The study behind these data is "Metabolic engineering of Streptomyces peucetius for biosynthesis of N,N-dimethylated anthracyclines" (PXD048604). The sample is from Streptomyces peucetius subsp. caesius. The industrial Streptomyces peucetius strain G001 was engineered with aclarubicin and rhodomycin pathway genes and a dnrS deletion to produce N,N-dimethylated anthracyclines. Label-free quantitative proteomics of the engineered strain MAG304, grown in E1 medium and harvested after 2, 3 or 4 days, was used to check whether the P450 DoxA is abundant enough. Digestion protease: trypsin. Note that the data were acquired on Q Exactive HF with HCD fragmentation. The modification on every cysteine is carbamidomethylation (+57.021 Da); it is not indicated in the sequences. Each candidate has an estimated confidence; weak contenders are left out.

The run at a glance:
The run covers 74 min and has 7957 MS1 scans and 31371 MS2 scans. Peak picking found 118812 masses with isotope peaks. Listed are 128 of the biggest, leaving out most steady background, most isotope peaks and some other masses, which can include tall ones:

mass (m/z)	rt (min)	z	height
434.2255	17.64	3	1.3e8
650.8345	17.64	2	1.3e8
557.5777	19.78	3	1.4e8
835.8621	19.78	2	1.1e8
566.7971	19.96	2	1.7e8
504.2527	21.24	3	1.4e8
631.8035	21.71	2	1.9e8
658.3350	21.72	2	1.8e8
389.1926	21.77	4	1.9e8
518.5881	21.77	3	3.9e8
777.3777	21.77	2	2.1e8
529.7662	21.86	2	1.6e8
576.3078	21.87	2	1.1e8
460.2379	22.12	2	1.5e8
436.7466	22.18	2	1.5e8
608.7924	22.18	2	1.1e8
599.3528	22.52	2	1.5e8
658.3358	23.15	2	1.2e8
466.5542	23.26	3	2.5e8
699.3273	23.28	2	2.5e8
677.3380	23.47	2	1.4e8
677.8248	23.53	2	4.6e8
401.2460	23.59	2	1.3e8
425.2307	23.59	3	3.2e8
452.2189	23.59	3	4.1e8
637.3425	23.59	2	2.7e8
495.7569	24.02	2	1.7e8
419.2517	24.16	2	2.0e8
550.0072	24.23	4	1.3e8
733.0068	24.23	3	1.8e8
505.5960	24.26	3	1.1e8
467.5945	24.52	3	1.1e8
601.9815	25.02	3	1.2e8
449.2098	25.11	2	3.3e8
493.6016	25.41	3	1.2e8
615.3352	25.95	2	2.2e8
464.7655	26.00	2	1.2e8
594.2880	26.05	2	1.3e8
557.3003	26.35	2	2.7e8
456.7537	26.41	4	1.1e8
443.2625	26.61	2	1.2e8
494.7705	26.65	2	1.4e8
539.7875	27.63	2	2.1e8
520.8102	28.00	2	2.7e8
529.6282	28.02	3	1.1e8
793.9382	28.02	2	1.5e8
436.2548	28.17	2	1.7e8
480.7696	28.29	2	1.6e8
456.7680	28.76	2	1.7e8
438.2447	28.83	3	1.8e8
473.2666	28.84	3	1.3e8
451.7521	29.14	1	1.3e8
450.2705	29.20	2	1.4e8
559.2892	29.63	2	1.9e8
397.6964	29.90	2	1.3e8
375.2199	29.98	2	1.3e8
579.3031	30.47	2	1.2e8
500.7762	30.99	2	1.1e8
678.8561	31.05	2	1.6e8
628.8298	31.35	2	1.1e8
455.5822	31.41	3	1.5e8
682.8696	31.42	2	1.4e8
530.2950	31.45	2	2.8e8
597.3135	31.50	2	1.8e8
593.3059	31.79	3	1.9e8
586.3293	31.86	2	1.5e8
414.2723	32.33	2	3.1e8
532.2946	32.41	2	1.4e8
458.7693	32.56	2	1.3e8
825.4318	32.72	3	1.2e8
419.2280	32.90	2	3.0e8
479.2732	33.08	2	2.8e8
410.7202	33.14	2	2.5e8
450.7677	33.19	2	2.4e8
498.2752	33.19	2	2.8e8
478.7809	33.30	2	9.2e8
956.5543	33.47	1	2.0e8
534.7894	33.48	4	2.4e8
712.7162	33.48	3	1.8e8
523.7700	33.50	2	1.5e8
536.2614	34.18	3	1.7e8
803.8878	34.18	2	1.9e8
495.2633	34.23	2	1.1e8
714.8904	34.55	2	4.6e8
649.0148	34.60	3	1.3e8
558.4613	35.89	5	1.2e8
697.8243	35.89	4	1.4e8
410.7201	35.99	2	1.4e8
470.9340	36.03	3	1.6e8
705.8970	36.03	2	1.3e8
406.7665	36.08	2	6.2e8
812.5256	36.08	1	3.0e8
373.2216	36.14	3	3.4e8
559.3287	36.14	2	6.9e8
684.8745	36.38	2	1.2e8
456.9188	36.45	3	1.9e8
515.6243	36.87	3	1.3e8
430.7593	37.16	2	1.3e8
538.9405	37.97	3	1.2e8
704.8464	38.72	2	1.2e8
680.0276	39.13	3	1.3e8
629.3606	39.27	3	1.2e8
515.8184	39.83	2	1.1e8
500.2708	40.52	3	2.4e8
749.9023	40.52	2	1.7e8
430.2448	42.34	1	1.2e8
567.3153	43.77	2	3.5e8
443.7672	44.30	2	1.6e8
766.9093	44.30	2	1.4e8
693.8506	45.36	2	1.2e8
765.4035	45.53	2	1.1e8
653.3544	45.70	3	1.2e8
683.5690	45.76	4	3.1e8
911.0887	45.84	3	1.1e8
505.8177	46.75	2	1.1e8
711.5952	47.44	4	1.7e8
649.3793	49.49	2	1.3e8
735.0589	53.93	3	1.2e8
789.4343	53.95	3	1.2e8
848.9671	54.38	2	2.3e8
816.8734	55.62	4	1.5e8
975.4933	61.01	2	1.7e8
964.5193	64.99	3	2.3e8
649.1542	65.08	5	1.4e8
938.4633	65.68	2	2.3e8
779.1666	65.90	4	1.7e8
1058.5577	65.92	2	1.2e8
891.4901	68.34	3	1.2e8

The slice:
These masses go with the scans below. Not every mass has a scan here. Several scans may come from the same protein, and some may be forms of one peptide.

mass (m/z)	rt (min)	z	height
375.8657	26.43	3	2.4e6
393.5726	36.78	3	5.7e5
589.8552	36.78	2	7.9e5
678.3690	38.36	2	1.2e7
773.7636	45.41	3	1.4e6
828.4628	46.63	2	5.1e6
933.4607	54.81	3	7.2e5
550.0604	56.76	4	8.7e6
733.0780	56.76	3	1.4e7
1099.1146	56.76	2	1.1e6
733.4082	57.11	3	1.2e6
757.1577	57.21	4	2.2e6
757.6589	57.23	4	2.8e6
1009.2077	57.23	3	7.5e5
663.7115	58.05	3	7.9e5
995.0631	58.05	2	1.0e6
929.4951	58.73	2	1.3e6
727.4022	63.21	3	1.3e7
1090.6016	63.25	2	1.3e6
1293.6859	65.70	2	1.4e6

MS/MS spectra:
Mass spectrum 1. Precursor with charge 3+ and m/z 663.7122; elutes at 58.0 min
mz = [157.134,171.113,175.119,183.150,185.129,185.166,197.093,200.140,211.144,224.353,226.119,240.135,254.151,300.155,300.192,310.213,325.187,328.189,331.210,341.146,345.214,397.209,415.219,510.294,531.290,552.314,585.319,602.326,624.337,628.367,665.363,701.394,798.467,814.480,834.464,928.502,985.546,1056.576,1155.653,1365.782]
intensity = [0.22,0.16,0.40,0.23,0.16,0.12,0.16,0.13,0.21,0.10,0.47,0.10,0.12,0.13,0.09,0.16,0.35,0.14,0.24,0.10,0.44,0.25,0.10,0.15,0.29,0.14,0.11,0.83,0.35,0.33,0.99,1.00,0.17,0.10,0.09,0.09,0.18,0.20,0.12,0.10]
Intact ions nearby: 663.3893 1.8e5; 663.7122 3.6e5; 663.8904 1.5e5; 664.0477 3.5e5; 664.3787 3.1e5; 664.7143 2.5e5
First choice: ALDPQVPIVAGNIVAAEGVR
How sure: 99%
Close rivals: none
Ion assignments:
ion	m/z
a(2)	157.13
internal-VA	171.11
y(1)	175.12
internal-PI-CO	183.15
b(2)	185.13
internal-PI	211.14
internal-PQ	226.12
b(3)	300.16
internal-VPI	310.21
internal-PQV	325.19
y(3)	331.21
internal-DPQ	341.15
b(4)	397.21
y(5)	531.29
internal-PIVAGN	552.31
y(6)	602.33
b(6)	624.34
y(7)	701.39
y(8)	814.48
y(10)	985.55
y(11)	1056.58
y(12)	1155.65
y(14)	1365.78

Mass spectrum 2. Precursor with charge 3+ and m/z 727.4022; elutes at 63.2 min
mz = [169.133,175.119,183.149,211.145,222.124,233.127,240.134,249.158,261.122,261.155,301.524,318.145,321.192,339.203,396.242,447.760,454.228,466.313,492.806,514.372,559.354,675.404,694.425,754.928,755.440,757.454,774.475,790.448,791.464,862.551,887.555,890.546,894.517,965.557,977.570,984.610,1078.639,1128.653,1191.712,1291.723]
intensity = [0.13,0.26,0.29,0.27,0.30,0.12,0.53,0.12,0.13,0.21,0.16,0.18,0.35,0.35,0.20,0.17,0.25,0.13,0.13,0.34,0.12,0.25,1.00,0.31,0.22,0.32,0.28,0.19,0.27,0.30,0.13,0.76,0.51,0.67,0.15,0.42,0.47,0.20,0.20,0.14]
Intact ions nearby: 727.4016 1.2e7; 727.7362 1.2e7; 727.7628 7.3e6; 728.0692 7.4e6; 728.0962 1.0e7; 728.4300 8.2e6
First choice: [Gln->pyro-Glu]-QKVDFAGPYLLAHQDLLIR
How sure: 99%
Close rivals: none
Ion assignments:
ion	m/z
y(1)	175.12
b(2)-H2O	222.12
internal-PY-CO	233.13
b(2)	240.13
internal-PY	261.12
internal-GPY	318.15
b(3)-H2O	321.19
b(3)	339.20
y(7)(2+)	447.76
b(4)	454.23
y(4)	514.37
y(13)(2+)	754.93
y(6)	757.45
y(14)(2+)	790.45
y(7)	894.52
y(8)	965.56
y(9)	1078.64
y(10)	1191.71
Probable second peptide in the scan: RPVIIDPVYGSPLVTSLINK, 3+, precursor 727.76. Ions: y(2) 261.16, b(4) 466.31, y(6) 675.40, b(6) 694.43, y(7) 774.48, y(8) 887.56, b(8) 890.55, y(9) 984.61, y(12) 1291.72

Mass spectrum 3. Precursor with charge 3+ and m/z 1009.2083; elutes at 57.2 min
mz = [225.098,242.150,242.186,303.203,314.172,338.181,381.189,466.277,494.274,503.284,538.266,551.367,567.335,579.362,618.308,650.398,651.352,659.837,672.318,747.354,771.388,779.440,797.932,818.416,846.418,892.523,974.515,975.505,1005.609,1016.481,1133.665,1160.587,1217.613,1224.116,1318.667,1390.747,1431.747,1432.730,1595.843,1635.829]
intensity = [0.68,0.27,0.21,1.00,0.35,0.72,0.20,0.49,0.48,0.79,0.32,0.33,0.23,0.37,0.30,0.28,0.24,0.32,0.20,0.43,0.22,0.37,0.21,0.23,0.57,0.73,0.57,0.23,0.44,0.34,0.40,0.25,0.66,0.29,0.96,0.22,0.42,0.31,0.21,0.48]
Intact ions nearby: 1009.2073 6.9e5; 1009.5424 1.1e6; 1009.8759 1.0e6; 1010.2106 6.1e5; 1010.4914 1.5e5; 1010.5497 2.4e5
First choice: IKSHIAEILQQEGFITGWKVEDAEVGK
How sure: 99%
Close rivals: none
Ion assignments:
ion	m/z
internal-SH	225.10
internal-LQ	242.15
b(2)	242.19
y(3)	303.20
internal-IAE	314.17
internal-SHI	338.18
b(4)	466.28
y(5)	503.28
a(5)	551.37
b(10)(2+)	567.34
b(5)	579.36
y(6)	618.31
b(6)	650.40
y(12)(2+)	659.84
y(7)	747.35
b(7)	779.44
b(14)(2+)	797.93
y(15)(2+)	818.42
y(8)	846.42
b(8)	892.52
y(9)	974.52
b(9)	1005.61
b(10)	1133.67
y(10)	1160.59
y(11)	1217.61
y(22)(2+)	1224.12
y(12)	1318.67
y(13)	1431.75
y(15)	1635.83

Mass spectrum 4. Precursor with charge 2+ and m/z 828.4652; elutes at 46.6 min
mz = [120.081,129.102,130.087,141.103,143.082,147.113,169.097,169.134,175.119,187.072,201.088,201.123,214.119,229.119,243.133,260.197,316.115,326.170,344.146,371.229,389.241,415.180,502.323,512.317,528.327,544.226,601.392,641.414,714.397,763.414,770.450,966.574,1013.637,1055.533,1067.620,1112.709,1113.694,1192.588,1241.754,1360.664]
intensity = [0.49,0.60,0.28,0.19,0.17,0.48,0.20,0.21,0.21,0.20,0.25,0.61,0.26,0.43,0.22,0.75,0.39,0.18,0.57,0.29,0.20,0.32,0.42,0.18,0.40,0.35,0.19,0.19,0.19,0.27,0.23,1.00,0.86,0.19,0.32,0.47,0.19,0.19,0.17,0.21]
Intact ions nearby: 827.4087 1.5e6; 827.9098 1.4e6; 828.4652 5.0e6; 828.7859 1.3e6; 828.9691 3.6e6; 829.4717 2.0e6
First choice: VEDAEVGKNLVLELK
How sure: 99%
Close rivals: none
Ion assignments:
ion	m/z
y(1)-H2O	129.10
y(1)-NH3	130.09
y(1)	147.11
internal-DA	187.07
internal-AE	201.09
a(2)	201.12
b(2)	229.12
internal-LE	243.13
y(2)	260.20
internal-EDA	316.12
b(3)	344.15
y(3)-H2O	371.23
y(3)	389.24
b(4)	415.18
y(4)	502.32
b(5)	544.23
y(5)	601.39
y(9)	1013.64
b(10)	1055.53
y(10)	1112.71
y(11)	1241.75

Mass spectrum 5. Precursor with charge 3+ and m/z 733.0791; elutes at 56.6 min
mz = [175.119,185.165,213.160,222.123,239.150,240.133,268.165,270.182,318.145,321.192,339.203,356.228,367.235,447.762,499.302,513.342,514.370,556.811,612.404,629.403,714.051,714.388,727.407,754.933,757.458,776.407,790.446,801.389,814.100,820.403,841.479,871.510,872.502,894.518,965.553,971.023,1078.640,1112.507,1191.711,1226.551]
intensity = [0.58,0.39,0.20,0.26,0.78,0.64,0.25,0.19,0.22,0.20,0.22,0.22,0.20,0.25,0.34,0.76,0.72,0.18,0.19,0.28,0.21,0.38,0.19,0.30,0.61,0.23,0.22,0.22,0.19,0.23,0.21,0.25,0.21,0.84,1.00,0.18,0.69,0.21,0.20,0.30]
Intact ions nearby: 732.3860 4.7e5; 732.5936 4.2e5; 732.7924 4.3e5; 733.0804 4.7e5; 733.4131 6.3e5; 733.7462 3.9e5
Relative to scan 2, the neutral mass is about 17.03 Da heavier. Recurring here: that scan's y(6), y(7), y(7)(2+), y(8), y(9), y(10), y(13)(2+) and y(14)(2+). Shifted by that mass: scan 2's b(3) to 356.23.
First choice: QKVDFAGPYLLAHQDLLIR
How sure: 99%
Close rivals: none
Ion assignments:
ion	m/z
y(1)	175.12
b(2)-H2O	239.15
b(2)-NH3	240.13
internal-GPY	318.15
b(3)-NH3	339.20
b(3)	356.23
y(7)(2+)	447.76
y(4)	514.37
y(5)	629.40
parent-NH3(3+)	727.41
y(13)(2+)	754.93
y(6)	757.46
b(14)-NH3(2+)	776.41
y(14)(2+)	790.45
y(7)	894.52
y(8)	965.55
y(17)(2+)	971.02
y(9)	1078.64
y(10)	1191.71

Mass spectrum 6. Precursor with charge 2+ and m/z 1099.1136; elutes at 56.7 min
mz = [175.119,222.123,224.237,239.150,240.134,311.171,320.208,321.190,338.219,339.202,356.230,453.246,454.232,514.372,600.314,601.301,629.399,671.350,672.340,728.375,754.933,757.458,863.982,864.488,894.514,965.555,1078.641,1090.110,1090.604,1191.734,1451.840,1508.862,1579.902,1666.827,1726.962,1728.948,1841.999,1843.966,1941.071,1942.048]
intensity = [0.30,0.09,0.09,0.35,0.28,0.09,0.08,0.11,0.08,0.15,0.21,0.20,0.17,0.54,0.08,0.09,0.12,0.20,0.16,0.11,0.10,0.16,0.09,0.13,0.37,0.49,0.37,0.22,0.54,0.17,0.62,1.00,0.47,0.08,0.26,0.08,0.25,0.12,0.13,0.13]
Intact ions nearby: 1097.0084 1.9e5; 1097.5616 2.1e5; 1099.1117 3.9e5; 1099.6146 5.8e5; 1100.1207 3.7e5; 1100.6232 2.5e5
Same neutral mass as scan 5, at another charge and at about the same time. Shared peaks include scan 5's y(4), y(5), y(6), y(7), y(8), y(9), y(10) and y(13)(2+).
First choice: QKVDFAGPYLLAHQDLLIR
How sure: 99%
Close rivals: none
Ion assignments:
ion	m/z
y(1)	175.12
b(2)-H2O	239.15
b(2)-NH3	240.13
b(3)-H2O	338.22
b(3)-NH3	339.20
b(3)	356.23
b(4)-H2O	453.25
b(4)-NH3	454.23
y(4)	514.37
b(5)-H2O	600.31
b(5)-NH3	601.30
y(5)	629.40
b(6)-H2O	671.35
b(6)-NH3	672.34
b(7)-H2O	728.38
y(13)(2+)	754.93
y(6)	757.46
y(15)(2+)	863.98
y(15)(2+)+i	864.49
y(7)	894.51
y(8)	965.56
y(9)	1078.64
parent-H2O(2+)	1090.11
parent-NH3(2+)	1090.60
y(10)	1191.73
y(12)	1451.84
y(13)	1508.86
y(14)	1579.90
b(15)-NH3	1666.83
y(15)	1726.96
y(16)	1842.00
y(17)	1941.07

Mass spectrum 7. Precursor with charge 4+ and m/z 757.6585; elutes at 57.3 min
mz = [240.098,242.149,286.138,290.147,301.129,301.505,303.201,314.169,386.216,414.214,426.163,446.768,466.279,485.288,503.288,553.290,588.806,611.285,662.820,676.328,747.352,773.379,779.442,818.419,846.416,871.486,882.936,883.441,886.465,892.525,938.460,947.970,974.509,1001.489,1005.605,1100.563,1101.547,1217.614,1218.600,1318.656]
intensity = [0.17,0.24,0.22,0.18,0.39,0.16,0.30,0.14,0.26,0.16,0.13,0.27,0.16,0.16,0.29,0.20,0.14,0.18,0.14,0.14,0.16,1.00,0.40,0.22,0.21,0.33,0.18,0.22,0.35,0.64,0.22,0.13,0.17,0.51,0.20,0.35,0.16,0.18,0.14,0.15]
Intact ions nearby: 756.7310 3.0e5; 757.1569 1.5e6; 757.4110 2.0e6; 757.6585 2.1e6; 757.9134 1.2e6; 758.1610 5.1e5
First choice: IKSHIAEILQQEGFITGWKVEDAEVGK via the M+2 peak
How sure: 98%
Close rivals: none
Ion assignments:
ion	m/z
internal-EVG	286.14
y(3)	303.20
internal-IAE	314.17
b(8)(2+)	446.77
b(4)	466.28
y(5)	503.29
y(7)	747.35
b(7)	779.44
y(15)(2+)	818.42
y(8)	846.42
y(16)(2+)	882.94
y(16)(2+)+i	883.44
b(8)	892.53
y(17)-NH3(2+)	938.46
y(9)	974.51
b(9)	1005.61
y(11)	1217.61
y(12)	1318.66

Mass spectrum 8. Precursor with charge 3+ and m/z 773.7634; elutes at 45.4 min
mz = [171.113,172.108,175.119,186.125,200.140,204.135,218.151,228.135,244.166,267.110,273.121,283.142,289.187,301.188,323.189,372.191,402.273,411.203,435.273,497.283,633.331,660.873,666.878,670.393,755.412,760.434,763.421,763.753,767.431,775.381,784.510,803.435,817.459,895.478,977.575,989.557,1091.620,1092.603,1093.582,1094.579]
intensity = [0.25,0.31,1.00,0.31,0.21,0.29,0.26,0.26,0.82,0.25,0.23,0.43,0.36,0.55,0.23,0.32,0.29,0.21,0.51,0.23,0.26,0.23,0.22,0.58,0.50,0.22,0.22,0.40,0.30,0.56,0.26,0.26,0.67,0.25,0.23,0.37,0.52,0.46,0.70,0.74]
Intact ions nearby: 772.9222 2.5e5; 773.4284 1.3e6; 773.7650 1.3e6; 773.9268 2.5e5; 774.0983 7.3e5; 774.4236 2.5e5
First choice: no peptide assigned

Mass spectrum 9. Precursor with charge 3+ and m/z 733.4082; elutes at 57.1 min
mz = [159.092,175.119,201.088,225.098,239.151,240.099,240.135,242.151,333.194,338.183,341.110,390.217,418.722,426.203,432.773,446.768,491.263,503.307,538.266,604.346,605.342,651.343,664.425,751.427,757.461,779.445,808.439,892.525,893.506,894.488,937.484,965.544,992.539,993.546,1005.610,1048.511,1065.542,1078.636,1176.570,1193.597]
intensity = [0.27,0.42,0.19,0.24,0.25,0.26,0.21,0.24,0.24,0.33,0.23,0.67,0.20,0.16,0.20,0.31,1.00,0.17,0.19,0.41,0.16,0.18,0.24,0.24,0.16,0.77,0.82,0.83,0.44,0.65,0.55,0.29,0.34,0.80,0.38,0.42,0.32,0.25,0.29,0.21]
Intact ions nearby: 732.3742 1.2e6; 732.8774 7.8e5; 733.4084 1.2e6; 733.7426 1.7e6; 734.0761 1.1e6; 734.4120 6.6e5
Against scan 3, the neutral mass is about 827.40 Da lighter. Recurring here: that scan's b(7), b(8) and b(9). Moved by the same mass: scan 3's y(10) to 333.19 (y(2) here), y(11) to 390.22 (y(3) here), y(12) to 491.26 (y(4) here), y(13) to 604.35 (y(5) here), y(15) to 808.44 (y(7) here).
First choice: IKSHIAEILQQEGFITGWK
How sure: 99%
Close rivals: none
Ion assignments:
ion	m/z
Imm-W	159.09
internal-AE	201.09
internal-SH	225.10
internal-LQ	242.15
y(2)	333.19
internal-SHI	338.18
y(3)	390.22
b(8)(2+)	446.77
y(4)	491.26
b(9)(2+)	503.31
y(5)	604.35
y(6)	751.43
b(7)	779.45
y(7)	808.44
b(8)	892.53
y(8)	937.48
b(9)	1005.61
y(9)-NH3	1048.51
y(9)	1065.54
y(10)-NH3	1176.57
y(10)	1193.60

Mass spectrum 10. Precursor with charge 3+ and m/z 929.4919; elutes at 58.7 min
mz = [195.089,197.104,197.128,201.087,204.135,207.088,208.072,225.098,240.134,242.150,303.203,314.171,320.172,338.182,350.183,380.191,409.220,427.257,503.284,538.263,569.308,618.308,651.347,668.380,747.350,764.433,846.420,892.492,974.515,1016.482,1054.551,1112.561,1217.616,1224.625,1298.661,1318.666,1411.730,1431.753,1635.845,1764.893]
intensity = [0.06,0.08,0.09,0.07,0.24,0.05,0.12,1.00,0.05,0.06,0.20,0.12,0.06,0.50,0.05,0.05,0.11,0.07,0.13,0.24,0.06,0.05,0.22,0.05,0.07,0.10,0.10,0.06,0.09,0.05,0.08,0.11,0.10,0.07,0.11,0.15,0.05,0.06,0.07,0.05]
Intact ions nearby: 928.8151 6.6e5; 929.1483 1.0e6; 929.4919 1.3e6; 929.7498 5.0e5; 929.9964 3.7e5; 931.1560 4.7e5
First choice: SHIAEILQQEGFITGWKVEDAEVGK via the M+2 peak
How sure: 85%
Close rivals: none
Ion assignments:
ion	m/z
a(2)	197.10
internal-AE	201.09
y(2)	204.14
b(2)-H2O	207.09
b(2)	225.10
internal-LQ	242.15
y(3)	303.20
internal-IAE	314.17
b(3)-H2O	320.17
b(3)	338.18
b(4)	409.22
internal-IAEI	427.26
y(5)	503.28
b(5)	538.26
y(6)	618.31
b(6)	651.35
y(7)	747.35
b(7)	764.43
y(8)	846.42
b(8)	892.49
y(9)	974.52
y(11)	1217.62
y(12)	1318.67
y(13)	1431.75
y(15)	1635.85
y(16)	1764.89

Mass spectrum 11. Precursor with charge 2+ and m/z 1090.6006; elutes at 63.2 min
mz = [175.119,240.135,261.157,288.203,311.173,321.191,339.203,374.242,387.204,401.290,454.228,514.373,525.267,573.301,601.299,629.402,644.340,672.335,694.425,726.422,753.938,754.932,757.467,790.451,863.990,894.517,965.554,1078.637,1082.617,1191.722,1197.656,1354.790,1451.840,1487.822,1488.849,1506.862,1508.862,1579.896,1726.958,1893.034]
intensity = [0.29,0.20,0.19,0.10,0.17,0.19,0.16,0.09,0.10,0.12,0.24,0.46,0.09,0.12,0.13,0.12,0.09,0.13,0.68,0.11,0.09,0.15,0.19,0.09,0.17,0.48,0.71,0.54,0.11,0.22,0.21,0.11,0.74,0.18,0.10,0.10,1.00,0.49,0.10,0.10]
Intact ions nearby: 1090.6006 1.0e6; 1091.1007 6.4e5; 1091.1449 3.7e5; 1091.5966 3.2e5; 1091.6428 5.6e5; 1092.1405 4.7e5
Same neutral mass as scan 2, at another charge and at about the same time. The peaks in common include scan 2's y(1), y(4), y(7), y(8), y(9), y(10), y(13)(2+) and y(14)(2+).
First choice: [Gln->pyro-Glu]-QKVDFAGPYLLAHQDLLIR
How sure: 99%
Close rivals: none
Ion assignments:
ion	m/z
y(1)	175.12
b(2)	240.14
y(2)	288.20
b(3)-H2O	321.19
b(3)	339.20
y(3)	401.29
b(4)	454.23
y(4)	514.37
a(5)	573.30
b(5)	601.30
y(5)	629.40
a(6)	644.34
b(6)	672.34
y(12)(2+)	726.42
y(13)(2+)	754.93
y(14)(2+)	790.45
y(15)(2+)	863.99
y(7)	894.52
y(8)	965.55
y(9)	1078.64
y(10)	1191.72
y(11)	1354.79
y(12)	1451.84
y(13)	1508.86
y(14)	1579.90
y(15)	1726.96

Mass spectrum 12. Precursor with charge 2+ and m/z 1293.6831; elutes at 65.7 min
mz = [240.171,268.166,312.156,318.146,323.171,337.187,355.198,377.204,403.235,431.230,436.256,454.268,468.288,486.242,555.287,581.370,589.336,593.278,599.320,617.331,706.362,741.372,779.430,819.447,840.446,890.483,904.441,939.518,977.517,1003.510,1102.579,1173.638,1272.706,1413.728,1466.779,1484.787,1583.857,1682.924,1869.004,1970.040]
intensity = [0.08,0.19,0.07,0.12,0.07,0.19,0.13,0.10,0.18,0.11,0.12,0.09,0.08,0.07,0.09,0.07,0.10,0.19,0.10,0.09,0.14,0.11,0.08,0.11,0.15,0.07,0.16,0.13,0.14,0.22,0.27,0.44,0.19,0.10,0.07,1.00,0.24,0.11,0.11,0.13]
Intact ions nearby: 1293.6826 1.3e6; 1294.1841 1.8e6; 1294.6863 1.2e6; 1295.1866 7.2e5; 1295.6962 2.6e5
First choice: YPGLSVTGEVVPDVPVSALLSETEK
How sure: 99%
Close rivals: none
Ion assignments:
ion	m/z
internal-PGL	268.17
internal-VPD	312.16
b(3)	318.15
internal-PGLS	355.20
y(3)	377.20
a(4)	403.24
b(4)	431.23
internal-PGLSV	454.27
internal-PVSALL	581.37
a(6)	589.34
y(5)	593.28
b(6)-H2O	599.32
b(6)	617.33
y(6)	706.36
y(7)	819.45
y(8)	890.48
b(9)	904.44
y(9)	977.52
b(10)	1003.51
b(11)	1102.58
y(11)	1173.64
y(12)	1272.71
b(14)	1413.73
y(14)-H2O	1466.78
y(14)	1484.79
y(15)	1583.86
y(16)	1682.92
y(18)	1869.00
y(19)	1970.04

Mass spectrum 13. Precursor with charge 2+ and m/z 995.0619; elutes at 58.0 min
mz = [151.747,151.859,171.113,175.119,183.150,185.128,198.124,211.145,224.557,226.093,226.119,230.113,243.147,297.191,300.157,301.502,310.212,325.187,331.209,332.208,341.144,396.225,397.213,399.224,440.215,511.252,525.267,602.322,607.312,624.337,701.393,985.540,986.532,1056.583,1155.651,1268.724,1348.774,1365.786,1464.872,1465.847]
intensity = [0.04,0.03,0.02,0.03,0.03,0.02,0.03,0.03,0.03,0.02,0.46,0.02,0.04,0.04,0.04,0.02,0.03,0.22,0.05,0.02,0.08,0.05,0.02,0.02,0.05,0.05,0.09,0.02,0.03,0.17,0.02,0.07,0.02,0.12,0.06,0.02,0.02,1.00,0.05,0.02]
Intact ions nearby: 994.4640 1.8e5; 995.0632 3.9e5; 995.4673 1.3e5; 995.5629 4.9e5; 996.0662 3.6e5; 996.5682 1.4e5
Same neutral mass as scan 1, in a different charge state and at about the same time. Shared peaks include that scan's y(1), y(3), y(6), y(7), y(10), y(11), y(12) and y(14).
First choice: ALDPQVPIVAGNIVAAEGVR
How sure: 99%
Close rivals: none
Ion assignments:
ion	m/z
internal-VA	171.11
y(1)	175.12
internal-PI-CO	183.15
b(2)	185.13
internal-PQ-CO	198.12
internal-PI	211.15
internal-PQ	226.12
b(3)	300.16
internal-VPI	310.21
internal-PQV	325.19
y(3)	331.21
internal-DPQ	341.14
b(4)	397.21
internal-DPQV	440.22
b(5)	525.27
y(6)	602.32
b(6)-NH3	607.31
b(6)	624.34
y(7)	701.39
y(10)	985.54
parent-NH3(2+)	986.53
y(11)	1056.58
y(12)	1155.65
y(13)	1268.72
y(14)-NH3	1348.77
y(14)	1365.79
y(15)	1464.87

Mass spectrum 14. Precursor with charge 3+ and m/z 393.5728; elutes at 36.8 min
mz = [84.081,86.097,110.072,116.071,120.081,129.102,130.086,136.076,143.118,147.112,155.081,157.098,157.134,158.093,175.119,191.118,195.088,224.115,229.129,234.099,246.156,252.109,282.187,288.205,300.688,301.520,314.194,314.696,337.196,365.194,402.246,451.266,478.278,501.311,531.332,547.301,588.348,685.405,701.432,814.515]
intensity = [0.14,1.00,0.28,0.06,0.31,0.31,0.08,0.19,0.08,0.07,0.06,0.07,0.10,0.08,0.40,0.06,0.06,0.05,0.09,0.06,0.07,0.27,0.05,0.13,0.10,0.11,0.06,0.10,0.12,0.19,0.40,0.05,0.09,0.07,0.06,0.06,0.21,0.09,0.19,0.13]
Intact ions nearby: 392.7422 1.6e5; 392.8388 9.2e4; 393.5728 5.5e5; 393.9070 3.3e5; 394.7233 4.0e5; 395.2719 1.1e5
First choice: IGGHLLSVGVAR
How sure: 99%
Close rivals: none
Ion assignments:
ion	m/z
Imm-L/I	86.10
Imm-H	110.07
internal-VG-CO	129.10
a(2)	143.12
internal-VG	157.10
y(1)-NH3	158.09
y(1)	175.12
internal-GH	195.09
y(2)-NH3	229.13
y(2)	246.16
internal-GGH	252.11
a(4)	337.20
b(4)	365.19
y(4)	402.25
internal-HLLS	451.27
b(5)	478.28
y(5)	501.31
y(6)	588.35
y(7)	701.43
y(8)	814.52

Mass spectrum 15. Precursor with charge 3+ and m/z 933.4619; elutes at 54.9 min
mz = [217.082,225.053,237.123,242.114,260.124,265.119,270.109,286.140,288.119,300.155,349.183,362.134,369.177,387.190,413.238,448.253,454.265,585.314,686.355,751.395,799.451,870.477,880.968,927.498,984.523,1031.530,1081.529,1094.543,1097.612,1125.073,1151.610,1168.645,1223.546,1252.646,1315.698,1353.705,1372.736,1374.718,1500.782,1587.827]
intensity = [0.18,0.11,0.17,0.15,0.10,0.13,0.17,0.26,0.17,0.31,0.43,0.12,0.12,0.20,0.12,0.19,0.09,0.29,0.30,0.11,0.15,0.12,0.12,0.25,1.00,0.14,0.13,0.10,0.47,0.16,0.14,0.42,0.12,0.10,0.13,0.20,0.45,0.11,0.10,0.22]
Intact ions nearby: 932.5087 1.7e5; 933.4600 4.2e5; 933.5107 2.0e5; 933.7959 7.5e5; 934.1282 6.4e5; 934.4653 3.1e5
First choice: VADTYSTGSDLTSQGFALGGALTHVSSR
How sure: 99%
Close rivals: none
Ion assignments:
ion	m/z
internal-DT	217.08
internal-TY-CO	237.12
internal-TY	265.12
internal-ADT-H2O	270.11
b(3)	286.14
internal-ADT	288.12
y(3)	349.18
b(4)-H2O	369.18
b(4)	387.19
y(4)	448.25
y(5)	585.31
y(6)	686.36
y(7)	799.45
y(8)	870.48
y(9)	927.50
y(10)	984.52
y(22)(2+)	1081.53
y(11)	1097.61
y(23)(2+)	1125.07
y(12)-NH3	1151.61
y(12)	1168.65
y(13)	1315.70
y(14)	1372.74
y(15)	1500.78
y(16)	1587.83

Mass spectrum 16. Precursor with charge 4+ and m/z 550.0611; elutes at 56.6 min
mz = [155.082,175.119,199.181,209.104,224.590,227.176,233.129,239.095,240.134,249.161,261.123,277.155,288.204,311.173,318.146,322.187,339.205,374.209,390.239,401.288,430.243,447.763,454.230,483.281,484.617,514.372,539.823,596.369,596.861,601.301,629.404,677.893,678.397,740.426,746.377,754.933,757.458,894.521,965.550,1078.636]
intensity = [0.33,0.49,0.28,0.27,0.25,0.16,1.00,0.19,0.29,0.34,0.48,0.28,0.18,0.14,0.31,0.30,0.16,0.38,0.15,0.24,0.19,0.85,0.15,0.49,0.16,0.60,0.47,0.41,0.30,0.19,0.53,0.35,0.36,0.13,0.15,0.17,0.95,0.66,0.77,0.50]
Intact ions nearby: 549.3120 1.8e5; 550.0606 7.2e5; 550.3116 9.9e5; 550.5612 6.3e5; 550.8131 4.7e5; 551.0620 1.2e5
The same neutral mass as scan 5, at another charge and at about the same time. The peaks in common include that scan's y(4), y(5), y(6), y(7), y(7)(2+), y(8), y(9) and y(13)(2+).
First choice: QKVDFAGPYLLAHQDLLIR
How sure: 99%
Close rivals: none
Ion assignments:
ion	m/z
internal-GP	155.08
y(1)	175.12
internal-LL-CO	199.18
internal-AH	209.10
internal-LL	227.18
internal-PY-CO	233.13
b(2)-NH3	240.13
internal-YL-CO	249.16
internal-PY	261.12
internal-YL	277.16
y(2)	288.20
internal-GPY	318.15
internal-LAH	322.19
b(3)-NH3	339.21
internal-PYL	374.21
internal-YLL	390.24
y(3)	401.29
y(7)(2+)	447.76
b(4)-NH3	454.23
y(8)(2+)	483.28
y(12)(3+)	484.62
y(4)	514.37
y(9)(2+)	539.82
y(10)(2+)	596.37
b(5)-NH3	601.30
y(5)	629.40
y(11)(2+)	677.89
y(11)(2+)+i	678.40
y(6)-NH3	740.43
b(7)	746.38
y(13)(2+)	754.93
y(6)	757.46
y(7)	894.52
y(8)	965.55
y(9)	1078.64

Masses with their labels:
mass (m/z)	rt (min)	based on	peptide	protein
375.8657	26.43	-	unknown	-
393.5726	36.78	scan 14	IGGHLLSVGVAR	-
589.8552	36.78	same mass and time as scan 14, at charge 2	IGGHLLSVGVAR	-
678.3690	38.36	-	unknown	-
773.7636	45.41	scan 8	unknown	-
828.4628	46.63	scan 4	VEDAEVGKNLVLELK	rpsH
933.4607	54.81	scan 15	VADTYSTGSDLTSQGFALGGALTHVSSR	-
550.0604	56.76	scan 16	QKVDFAGPYLLAHQDLLIR	-
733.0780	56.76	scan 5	QKVDFAGPYLLAHQDLLIR	-
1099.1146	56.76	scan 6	QKVDFAGPYLLAHQDLLIR	-
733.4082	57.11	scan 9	IKSHIAEILQQEGFITGWK	rpsH
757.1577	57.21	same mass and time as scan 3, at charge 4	IKSHIAEILQQEGFITGWKVEDAEVGK	rpsH
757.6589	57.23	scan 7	IKSHIAEILQQEGFITGWKVEDAEVGK via the M+2 peak	rpsH
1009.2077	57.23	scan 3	IKSHIAEILQQEGFITGWKVEDAEVGK	rpsH
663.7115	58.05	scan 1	ALDPQVPIVAGNIVAAEGVR	-
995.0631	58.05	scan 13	ALDPQVPIVAGNIVAAEGVR	-
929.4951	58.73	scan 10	SHIAEILQQEGFITGWKVEDAEVGK via the M+2 peak	rpsH
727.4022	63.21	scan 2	[Gln->pyro-Glu]-QKVDFAGPYLLAHQDLLIR	-
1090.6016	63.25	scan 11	[Gln->pyro-Glu]-QKVDFAGPYLLAHQDLLIR	-
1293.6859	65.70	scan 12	YPGLSVTGEVVPDVPVSALLSETEK	-

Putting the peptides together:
- Scans 3, 4, 7, 9 and 10: 4 peptides of Small ribosomal subunit protein uS8 (rpsH, A0ABY6IA48). These scans cover residues 32-65 of its 132 residues.